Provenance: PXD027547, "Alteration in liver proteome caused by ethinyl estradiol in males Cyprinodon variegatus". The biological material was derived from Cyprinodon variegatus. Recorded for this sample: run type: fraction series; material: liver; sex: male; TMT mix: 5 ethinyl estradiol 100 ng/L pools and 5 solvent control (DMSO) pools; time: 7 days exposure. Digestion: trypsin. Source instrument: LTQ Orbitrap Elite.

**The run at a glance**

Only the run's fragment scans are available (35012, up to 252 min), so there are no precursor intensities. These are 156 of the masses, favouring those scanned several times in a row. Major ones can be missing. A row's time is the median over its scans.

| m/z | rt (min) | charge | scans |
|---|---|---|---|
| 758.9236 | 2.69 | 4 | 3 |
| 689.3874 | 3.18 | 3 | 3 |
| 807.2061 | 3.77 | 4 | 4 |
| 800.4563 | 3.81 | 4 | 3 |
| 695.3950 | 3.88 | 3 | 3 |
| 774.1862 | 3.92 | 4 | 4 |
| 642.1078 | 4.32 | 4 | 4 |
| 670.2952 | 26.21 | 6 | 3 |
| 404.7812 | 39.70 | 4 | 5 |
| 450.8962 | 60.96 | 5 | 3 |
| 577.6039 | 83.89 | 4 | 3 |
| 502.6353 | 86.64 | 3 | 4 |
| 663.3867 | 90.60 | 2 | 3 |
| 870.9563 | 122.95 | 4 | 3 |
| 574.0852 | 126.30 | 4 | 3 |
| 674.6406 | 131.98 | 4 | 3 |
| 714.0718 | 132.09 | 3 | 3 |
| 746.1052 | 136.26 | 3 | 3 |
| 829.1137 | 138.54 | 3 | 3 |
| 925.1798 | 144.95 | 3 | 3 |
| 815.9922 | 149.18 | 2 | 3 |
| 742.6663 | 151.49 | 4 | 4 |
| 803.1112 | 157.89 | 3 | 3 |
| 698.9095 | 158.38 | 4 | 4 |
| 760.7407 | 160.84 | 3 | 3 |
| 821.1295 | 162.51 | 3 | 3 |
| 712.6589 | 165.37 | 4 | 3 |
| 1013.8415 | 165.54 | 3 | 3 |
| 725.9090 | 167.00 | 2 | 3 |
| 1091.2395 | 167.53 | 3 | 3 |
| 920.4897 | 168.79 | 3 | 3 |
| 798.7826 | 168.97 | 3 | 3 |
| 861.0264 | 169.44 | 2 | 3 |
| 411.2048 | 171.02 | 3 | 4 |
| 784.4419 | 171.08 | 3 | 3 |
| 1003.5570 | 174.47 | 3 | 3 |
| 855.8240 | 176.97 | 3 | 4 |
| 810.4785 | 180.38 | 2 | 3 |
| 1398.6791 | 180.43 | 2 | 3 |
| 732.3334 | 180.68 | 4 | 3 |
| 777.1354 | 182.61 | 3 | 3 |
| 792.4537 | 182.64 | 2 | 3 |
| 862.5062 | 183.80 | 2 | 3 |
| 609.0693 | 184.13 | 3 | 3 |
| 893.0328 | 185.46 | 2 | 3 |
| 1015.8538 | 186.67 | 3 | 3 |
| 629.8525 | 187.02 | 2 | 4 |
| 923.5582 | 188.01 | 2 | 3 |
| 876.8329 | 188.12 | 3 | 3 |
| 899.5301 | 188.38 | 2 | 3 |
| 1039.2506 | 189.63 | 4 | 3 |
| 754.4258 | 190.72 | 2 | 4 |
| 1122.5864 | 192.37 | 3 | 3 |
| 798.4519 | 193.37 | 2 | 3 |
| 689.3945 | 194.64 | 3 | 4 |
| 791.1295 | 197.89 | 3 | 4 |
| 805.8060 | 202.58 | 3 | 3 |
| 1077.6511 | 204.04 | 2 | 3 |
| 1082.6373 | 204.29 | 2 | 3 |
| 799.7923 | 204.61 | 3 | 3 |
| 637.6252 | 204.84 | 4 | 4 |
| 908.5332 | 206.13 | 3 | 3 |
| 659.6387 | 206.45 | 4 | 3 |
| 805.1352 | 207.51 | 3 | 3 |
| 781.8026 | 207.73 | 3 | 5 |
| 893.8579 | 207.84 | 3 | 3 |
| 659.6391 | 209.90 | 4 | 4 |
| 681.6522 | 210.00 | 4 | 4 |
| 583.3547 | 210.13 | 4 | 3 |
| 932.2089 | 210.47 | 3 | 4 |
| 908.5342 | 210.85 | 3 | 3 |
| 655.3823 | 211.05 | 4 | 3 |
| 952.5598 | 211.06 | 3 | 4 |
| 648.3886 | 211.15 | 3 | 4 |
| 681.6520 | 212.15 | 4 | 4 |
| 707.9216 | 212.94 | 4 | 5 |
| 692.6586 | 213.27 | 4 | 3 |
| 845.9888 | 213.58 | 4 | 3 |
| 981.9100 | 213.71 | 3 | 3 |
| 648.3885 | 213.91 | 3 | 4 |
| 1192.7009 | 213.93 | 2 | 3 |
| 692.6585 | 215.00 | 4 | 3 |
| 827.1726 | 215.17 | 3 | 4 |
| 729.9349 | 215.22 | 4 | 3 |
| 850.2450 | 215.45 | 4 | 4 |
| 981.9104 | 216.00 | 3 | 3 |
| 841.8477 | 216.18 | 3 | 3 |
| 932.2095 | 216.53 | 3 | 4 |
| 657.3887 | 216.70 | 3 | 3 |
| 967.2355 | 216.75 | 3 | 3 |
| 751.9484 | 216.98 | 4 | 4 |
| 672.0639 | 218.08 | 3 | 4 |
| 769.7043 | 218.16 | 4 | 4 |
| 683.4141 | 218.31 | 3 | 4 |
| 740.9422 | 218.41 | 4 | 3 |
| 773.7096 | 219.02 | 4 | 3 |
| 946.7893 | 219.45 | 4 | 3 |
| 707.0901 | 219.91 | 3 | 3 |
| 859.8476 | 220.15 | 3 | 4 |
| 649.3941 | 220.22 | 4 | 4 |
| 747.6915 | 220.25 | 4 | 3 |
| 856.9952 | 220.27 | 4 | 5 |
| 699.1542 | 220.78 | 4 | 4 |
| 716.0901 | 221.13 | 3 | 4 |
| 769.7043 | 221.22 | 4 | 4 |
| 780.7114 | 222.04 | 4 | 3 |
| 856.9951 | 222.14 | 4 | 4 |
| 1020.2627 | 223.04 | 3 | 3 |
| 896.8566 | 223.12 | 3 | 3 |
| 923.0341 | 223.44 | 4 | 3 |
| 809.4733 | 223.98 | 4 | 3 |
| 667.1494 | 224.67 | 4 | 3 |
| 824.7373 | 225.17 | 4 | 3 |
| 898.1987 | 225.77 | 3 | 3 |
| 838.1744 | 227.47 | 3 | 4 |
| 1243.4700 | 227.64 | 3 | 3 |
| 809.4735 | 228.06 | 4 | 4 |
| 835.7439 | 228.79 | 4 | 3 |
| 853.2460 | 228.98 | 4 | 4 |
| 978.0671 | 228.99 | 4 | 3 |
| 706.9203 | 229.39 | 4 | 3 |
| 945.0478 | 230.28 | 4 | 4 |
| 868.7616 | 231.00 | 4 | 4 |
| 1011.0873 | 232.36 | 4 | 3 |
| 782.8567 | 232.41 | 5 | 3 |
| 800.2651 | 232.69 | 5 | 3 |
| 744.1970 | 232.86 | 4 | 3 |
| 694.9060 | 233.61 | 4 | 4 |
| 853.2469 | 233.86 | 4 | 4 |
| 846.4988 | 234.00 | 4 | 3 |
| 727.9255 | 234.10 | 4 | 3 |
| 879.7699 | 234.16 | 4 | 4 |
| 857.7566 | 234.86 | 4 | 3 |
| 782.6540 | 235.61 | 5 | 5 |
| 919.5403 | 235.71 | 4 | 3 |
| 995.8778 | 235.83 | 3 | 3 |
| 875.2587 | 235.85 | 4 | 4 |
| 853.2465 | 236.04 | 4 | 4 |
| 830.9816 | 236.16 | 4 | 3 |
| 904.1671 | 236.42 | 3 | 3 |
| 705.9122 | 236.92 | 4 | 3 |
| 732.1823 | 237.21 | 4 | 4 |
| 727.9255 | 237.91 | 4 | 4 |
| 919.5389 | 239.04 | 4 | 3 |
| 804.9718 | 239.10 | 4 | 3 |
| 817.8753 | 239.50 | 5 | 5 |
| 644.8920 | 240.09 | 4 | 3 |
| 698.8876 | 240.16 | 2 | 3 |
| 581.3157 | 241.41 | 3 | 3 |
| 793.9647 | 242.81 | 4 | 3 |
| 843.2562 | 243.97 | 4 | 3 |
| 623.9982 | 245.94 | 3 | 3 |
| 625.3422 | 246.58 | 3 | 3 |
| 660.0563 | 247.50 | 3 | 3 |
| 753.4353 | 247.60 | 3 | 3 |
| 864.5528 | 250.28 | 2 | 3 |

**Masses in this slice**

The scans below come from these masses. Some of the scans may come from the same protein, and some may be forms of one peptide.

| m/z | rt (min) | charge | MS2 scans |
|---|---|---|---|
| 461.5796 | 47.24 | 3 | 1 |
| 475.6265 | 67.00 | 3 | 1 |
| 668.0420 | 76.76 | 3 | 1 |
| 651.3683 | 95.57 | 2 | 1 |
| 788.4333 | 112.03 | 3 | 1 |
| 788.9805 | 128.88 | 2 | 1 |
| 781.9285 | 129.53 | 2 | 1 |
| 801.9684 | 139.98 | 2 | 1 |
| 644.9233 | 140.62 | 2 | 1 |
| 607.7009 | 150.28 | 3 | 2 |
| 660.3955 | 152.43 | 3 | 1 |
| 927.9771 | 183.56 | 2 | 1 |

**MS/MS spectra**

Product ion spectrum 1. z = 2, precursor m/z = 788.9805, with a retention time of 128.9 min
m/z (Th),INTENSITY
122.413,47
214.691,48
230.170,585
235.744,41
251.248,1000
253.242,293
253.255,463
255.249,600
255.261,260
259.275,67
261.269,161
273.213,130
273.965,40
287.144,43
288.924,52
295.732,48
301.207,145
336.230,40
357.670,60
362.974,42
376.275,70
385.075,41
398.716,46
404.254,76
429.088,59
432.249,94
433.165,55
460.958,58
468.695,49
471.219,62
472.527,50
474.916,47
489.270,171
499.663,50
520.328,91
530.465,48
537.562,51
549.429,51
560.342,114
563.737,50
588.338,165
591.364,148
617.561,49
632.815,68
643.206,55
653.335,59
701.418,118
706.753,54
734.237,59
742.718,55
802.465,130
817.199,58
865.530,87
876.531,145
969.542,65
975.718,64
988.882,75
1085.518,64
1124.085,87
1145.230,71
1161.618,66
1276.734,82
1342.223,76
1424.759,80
Suggested sequence: (tmt)-AMGVLTLAAGSK(tmt) (confidence 99%)
Source protein: Collagen type VI alpha 3 chain (A0A3Q2GEP3)
Peaks accounted for:
- y1, 376.275
- y3, 520.328
- y4, 591.364
- y7, 876.531
- y11, 1276.734
- b1, 301.207
- b2, 432.249
- b3, 489.270
- b4, 588.338
- b5, 701.418
- b6, 802.465
- a1, 273.213
- a2, 404.254
- a4, 560.342
- whole tag, 230.170

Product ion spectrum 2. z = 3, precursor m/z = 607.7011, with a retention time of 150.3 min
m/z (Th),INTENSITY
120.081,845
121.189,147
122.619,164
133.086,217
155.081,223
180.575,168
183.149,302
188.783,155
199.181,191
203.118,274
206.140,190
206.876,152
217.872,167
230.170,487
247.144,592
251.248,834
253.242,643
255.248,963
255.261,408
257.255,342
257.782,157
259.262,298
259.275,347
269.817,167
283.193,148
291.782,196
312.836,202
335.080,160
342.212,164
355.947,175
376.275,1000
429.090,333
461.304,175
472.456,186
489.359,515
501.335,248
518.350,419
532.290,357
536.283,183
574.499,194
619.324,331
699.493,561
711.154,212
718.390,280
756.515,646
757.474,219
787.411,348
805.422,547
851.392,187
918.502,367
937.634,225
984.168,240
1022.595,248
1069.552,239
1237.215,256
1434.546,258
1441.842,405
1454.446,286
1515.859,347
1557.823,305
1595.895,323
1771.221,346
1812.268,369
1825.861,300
Suggested sequence: (tmt)-SSQSVSLFGPLLK(tmt) (confidence 99%)
Source protein: Collagen type VI alpha 3 chain (A0A3Q2GEP3)
Peaks accounted for:
- y1, 376.275
- y2, 489.359
- y4, 699.493
- y5, 756.515
- b3, 532.290
- b4, 619.324
- b5, 718.390
- b6, 805.422
- b7, 918.502
- b6-H2O, 787.411
- Imm-F, 120.081
- whole tag, 230.170

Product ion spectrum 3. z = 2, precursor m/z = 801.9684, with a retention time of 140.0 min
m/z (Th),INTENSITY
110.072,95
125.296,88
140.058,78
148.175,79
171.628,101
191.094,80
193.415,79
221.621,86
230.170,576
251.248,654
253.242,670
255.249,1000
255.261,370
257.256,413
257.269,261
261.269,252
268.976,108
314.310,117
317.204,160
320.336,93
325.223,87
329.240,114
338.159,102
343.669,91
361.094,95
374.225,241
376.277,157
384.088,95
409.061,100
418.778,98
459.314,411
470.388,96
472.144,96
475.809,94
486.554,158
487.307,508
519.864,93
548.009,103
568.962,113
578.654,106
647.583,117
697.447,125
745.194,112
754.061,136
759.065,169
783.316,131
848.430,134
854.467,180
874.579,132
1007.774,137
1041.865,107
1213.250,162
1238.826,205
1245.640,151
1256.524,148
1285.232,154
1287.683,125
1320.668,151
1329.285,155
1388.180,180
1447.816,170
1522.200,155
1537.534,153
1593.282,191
Suggested sequence: (tmt)-SGLPLYYGFK(tmt) (confidence 55%)
Source protein: Ubiquitin protein ligase E3 component n-recognin 4 (A0A3Q2C923), if the peptide is right
Peaks accounted for:
- y1, 376.277
- b1, 317.204
- b2, 374.225
- b3, 487.307
- b5, 697.447
- a3, 459.314
- whole tag, 230.170

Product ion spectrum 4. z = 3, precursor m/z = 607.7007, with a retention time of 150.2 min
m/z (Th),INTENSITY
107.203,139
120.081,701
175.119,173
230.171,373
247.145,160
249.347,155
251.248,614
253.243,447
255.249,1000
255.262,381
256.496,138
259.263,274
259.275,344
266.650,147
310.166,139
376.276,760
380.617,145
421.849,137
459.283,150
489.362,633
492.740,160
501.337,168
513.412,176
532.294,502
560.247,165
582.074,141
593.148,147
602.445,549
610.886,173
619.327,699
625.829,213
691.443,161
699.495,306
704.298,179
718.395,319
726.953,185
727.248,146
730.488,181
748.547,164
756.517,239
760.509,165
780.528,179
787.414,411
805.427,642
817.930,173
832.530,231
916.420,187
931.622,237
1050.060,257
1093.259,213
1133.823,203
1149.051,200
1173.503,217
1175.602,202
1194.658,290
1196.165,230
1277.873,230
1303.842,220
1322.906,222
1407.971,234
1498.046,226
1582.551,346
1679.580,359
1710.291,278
Same precursor as scan 2 and at about the same time. Shared peaks include that scan's b3, b4, b5, b6, y1, y2, y4 and y5.
Suggested sequence: (tmt)-SSQSVSLFGPLLK(tmt) (confidence 99%)
Source protein: Collagen type VI alpha 3 chain (A0A3Q2GEP3)
Peaks accounted for:
- y1, 376.276
- y2, 489.362
- y3, 602.445
- y4, 699.495
- y5, 756.517
- b3, 532.294
- b4, 619.327
- b5, 718.395
- b6, 805.427
- b6-H2O, 787.414
- Imm-F, 120.081
- whole tag, 230.171

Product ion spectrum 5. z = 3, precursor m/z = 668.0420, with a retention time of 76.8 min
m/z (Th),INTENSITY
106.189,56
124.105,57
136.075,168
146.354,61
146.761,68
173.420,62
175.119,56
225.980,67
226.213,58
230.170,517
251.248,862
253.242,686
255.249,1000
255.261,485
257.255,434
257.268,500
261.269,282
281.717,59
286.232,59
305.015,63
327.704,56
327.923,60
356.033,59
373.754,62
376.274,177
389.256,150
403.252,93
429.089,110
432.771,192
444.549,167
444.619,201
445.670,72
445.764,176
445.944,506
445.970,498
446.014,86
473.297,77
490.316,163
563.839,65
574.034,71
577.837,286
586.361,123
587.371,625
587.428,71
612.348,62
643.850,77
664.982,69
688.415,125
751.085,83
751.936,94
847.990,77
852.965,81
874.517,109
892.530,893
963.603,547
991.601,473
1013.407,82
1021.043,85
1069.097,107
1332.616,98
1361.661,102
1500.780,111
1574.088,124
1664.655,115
Suggested sequence: (tmt)-K(tmt)SMSVYC(cam)TPNK(tmt) (confidence 99%)
Source protein: Calcium-transporting ATPase (A0A3Q2G8D6)
Peaks accounted for:
- y1, 376.274
- y2, 490.316
- y3, 587.371
- y4, 688.415
- b1, 587.428
- b3^2, 403.252
- b4, 892.530
- b5, 991.601
- b6^2, 577.837
- y2-NH3, 473.297
- b4-H2O, 874.517
- a5, 963.603
- Imm-Y, 136.075
- whole tag, 230.170

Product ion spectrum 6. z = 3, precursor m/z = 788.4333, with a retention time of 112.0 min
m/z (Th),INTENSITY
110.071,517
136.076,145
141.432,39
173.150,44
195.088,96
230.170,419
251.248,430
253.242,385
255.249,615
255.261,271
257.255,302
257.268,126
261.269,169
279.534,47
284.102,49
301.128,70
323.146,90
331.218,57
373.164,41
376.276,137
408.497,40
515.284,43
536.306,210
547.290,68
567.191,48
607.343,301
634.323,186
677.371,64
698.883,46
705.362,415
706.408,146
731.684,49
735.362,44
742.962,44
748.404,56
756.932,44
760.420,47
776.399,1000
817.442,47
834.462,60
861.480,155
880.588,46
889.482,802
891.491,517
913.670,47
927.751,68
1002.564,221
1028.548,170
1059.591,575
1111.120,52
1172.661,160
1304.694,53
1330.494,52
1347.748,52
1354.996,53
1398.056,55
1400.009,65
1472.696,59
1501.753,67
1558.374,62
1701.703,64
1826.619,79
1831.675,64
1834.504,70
Suggested sequence: (tmt)-TSESAALIGLYHGQVAC(cam)K(tmt) (confidence 99%)
Source protein: enoyl-CoA hydratase (A0A3Q2EJ81)
Peaks accounted for:
- y1, 376.276
- y2, 536.306
- y3, 607.343
- y4, 706.408
- y5, 834.462
- y6, 891.491
- y7, 1028.548
- y9, 1304.694
- b1, 331.218
- b3, 547.290
- b4, 634.323
- b5, 705.362
- b6, 776.399
- b7, 889.482
- b8, 1002.564
- b9, 1059.591
- b10, 1172.661
- y5-NH3, 817.442
- a6, 748.404
- internal-HG, 195.088
- internal-YH, 301.128
- internal-HGQ, 323.146
- Imm-H, 110.071
- Imm-Y, 136.076
- whole tag, 230.170

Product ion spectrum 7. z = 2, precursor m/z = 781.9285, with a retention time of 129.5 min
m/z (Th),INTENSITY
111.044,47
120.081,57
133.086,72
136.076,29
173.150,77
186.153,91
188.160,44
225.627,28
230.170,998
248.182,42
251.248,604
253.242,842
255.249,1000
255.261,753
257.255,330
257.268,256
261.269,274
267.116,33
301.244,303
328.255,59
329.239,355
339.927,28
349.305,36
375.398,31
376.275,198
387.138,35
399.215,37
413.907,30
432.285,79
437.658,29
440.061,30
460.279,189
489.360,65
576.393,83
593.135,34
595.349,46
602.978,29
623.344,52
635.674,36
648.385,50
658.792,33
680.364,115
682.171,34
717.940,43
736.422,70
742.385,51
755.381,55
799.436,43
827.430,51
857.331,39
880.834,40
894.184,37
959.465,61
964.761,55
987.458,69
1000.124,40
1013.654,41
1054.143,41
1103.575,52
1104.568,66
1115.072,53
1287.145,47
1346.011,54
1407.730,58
Suggested sequence: (ac)-ILIPSM(ox)NC(cam)SLK(tmt) (confidence 50%)
Source protein: Tumor necrosis factor receptor superfamily member 5 (A0A3Q2GR04), if the peptide is right
Peaks accounted for:
- y1, 376.275
- y2, 489.360
- y3, 576.393
- y4, 736.422
- y10, 1407.730
- b7, 827.430
- b8, 987.458
- a7, 799.436
- a8, 959.465
- whole tag, 230.170

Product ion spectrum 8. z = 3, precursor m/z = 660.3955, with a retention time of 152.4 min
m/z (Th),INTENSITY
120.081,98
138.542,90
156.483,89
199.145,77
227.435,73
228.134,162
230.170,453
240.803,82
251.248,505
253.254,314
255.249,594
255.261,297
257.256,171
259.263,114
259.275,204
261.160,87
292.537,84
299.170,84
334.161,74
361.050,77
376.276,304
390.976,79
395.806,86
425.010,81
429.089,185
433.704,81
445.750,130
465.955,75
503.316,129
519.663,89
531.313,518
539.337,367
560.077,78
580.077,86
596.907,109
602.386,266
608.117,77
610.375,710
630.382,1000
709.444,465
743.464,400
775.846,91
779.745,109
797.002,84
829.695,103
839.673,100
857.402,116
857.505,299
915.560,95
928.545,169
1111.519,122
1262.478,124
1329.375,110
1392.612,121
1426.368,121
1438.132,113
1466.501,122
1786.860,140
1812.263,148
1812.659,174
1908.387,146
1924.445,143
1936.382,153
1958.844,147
Suggested sequence: (tmt)-GPFVLNAQTIVAYK(tmt) (confidence 99%)
Source protein: Collagen type VI alpha 3 chain (A0A3Q2GEP3)
Peaks accounted for:
- y1, 376.276
- y2, 539.337
- y3, 610.375
- y4, 709.444
- b3, 531.313
- b4, 630.382
- b5, 743.464
- b6, 857.505
- b7, 928.545
- a3, 503.316
- a4, 602.386
- internal-LNA, 299.170
- Imm-F, 120.081
- whole tag, 230.170

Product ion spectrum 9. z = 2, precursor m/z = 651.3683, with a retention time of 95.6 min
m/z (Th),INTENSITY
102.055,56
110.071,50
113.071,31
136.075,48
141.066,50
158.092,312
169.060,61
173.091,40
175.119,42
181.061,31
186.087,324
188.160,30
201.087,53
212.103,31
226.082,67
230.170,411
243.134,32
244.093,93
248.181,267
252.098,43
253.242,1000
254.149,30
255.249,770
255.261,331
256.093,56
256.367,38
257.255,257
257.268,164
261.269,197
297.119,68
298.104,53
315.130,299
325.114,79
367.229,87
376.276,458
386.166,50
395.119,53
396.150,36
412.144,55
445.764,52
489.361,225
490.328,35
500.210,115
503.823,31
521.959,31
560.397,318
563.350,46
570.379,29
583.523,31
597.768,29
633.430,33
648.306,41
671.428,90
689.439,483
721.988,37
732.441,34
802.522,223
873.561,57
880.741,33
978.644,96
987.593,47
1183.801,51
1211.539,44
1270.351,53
Suggested sequence: NAENAIEALK(tmt) (confidence 99%)
Source protein: Calcium-transporting ATPase (A0A3Q2G8D6)
Peaks accounted for:
- y1, 376.276
- y2, 489.361
- y3, 560.397
- y4, 689.439
- y5, 802.522
- y6, 873.561
- b2, 186.087
- b3, 315.130
- b5, 500.210
- y4-H2O, 671.428
- b2-NH3, 169.060
- b3-H2O, 297.119
- b3-NH3, 298.104
- b4-NH3, 412.144
- a2, 158.092
- internal-AENA, 386.166
- Imm-E, 102.055
- whole tag, 230.170

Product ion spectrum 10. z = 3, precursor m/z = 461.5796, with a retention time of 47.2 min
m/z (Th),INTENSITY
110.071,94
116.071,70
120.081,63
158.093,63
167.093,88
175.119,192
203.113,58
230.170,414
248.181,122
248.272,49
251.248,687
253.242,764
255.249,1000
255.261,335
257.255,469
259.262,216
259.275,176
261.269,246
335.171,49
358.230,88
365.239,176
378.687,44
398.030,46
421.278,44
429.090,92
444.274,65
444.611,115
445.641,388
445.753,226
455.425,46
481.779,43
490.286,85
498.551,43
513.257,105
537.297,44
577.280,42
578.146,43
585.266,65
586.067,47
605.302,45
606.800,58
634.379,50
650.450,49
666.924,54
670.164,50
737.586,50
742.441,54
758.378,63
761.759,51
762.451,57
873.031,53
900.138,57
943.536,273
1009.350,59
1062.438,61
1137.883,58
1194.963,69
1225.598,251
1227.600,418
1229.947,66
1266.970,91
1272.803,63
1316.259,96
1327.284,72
Suggested sequence: no peptide assigned

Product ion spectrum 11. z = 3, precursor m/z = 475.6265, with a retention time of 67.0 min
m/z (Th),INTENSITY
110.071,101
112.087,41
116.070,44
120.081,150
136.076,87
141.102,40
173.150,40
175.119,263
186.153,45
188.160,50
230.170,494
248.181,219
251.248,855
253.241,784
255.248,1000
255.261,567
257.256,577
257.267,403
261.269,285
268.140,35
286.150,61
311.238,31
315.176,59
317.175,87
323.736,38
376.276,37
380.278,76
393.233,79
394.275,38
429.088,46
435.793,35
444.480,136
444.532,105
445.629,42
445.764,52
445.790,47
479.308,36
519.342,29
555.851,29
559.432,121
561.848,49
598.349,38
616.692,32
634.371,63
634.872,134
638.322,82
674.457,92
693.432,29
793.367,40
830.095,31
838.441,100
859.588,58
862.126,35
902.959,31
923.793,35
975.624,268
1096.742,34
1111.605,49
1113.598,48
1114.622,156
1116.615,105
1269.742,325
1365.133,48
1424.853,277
Suggested sequence: (tmt)-K(tmt)SITSFQR (confidence 80%)
Source protein: enoyl-CoA hydratase (A0A3Q2EJ81), if the peptide is right
Peaks accounted for:
- y1, 175.119
- y5, 638.322
- y7, 838.441
- b2, 674.457
- b3^2, 394.275
- b5, 975.624
- b6^2, 561.848
- y2-NH3, 286.150
- b4-H2O^2, 435.793
- b5-H2O^2, 479.308
- a1, 559.432
- prec, 1424.853
- Imm-R-NH3, 112.087
- Imm-F, 120.081
- whole tag, 230.170

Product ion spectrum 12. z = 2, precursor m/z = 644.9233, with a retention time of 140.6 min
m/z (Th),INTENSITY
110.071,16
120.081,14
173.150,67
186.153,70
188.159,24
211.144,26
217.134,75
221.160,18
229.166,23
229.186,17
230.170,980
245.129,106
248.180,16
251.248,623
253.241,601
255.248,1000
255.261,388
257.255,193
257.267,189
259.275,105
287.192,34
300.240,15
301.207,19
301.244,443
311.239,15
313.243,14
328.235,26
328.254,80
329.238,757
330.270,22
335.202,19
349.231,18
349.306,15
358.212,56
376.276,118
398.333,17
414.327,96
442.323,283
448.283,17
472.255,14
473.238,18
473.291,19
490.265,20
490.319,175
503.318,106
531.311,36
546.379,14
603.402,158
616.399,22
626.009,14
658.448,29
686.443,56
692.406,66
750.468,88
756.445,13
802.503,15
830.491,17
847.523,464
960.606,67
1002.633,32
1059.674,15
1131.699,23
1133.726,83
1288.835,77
Suggested sequence: (tmt)-VIPFLNK(tmt) (confidence 99%)
Source protein: C3/C5 convertase (A0A3Q2CA44)
Peaks accounted for:
- y1, 376.276
- y2, 490.319
- y3, 603.402
- y4, 750.468
- y5, 847.523
- y6, 960.606
- b1, 329.238
- b2, 442.323
- b4, 686.443
- y2-NH3, 473.291
- y5-NH3, 830.491
- a1, 301.244
- a2, 414.327
- a4, 658.448
- prec, 1288.835
- internal-IPF, 358.212
- internal-PFLN, 472.255
- Imm-F, 120.081
- whole tag, 230.170

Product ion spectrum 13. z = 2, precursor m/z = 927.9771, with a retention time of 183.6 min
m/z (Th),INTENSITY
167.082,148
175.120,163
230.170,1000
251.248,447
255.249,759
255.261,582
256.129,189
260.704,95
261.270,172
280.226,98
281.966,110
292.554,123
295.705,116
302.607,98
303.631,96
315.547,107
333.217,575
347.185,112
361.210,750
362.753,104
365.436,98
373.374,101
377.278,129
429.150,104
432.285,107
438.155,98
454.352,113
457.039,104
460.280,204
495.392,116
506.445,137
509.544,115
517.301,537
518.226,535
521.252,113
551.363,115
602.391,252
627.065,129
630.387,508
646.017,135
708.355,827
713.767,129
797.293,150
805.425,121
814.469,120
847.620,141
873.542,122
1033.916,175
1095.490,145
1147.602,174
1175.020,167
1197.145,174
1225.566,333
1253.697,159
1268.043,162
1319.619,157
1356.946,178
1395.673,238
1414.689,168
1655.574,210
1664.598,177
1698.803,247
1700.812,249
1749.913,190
Suggested sequence: (tmt)-MVGLPSAFDMMLTGR (confidence 99%)
Source protein: enoyl-CoA hydratase (A0A3Q2EJ81)
Peaks accounted for:
- y1, 175.120
- y6, 708.355
- y9^2, 521.252
- y11, 1225.566
- y13, 1395.673
- b1, 361.210
- b2, 460.280
- b3, 517.301
- b4, 630.387
- b6, 814.469
- b9, 1147.602
- a1, 333.217
- a2, 432.285
- a4, 602.391
- internal-PSA, 256.129
- internal-PSAFD, 518.226
- whole tag, 230.170

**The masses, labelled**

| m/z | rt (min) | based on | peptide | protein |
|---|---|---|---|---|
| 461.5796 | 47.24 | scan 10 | unknown | - |
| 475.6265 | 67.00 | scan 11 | (tmt)-K(tmt)SITSFQR (uncertain) | enoyl-CoA hydratase (A0A3Q2EJ81), if the peptide is right |
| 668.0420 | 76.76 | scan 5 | (tmt)-K(tmt)SMSVYC(cam)TPNK(tmt) | Calcium-transporting ATPase (A0A3Q2G8D6) |
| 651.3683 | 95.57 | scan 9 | NAENAIEALK(tmt) | Calcium-transporting ATPase (A0A3Q2G8D6) |
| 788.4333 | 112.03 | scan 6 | (tmt)-TSESAALIGLYHGQVAC(cam)K(tmt) | enoyl-CoA hydratase (A0A3Q2EJ81) |
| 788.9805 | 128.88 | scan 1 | (tmt)-AMGVLTLAAGSK(tmt) | Collagen type VI alpha 3 chain (A0A3Q2GEP3) |
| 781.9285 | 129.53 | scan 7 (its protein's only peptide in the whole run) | (ac)-ILIPSM(ox)NC(cam)SLK(tmt) (only a guess) | Tumor necrosis factor receptor superfamily member 5 (A0A3Q2GR04), if the peptide is right (rests on one peptide) |
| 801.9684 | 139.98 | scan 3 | (tmt)-SGLPLYYGFK(tmt) (uncertain) | Ubiquitin protein ligase E3 component n-recognin 4 (A0A3Q2C923), if the peptide is right |
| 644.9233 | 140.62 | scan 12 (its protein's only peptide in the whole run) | (tmt)-VIPFLNK(tmt) | C3/C5 convertase (A0A3Q2CA44) (rests on one peptide) |
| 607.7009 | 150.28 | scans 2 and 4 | (tmt)-SSQSVSLFGPLLK(tmt) | Collagen type VI alpha 3 chain (A0A3Q2GEP3) |
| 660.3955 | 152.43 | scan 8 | (tmt)-GPFVLNAQTIVAYK(tmt) | Collagen type VI alpha 3 chain (A0A3Q2GEP3) |
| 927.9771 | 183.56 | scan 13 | (tmt)-MVGLPSAFDMMLTGR | enoyl-CoA hydratase (A0A3Q2EJ81) |

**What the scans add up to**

- Scans 1, 2, 4 and 8: 3 peptides of Collagen type VI alpha 3 chain (A0A3Q2GEP3). These scans cover residues 131-142, 1082-1094 and 1447-1460 of its 2444 residues.
- Scans 5 and 9: 2 peptides of Calcium-transporting ATPase (A0A3Q2G8D6). These scans cover residues 112-121 and 493-503 of its 1043 residues.
- Scans 6 and 13: 2 peptides of enoyl-CoA hydratase (A0A3Q2EJ81). These scans cover residues 177-191 and 319-336 of its 643 residues. Scan 11 may belong here too.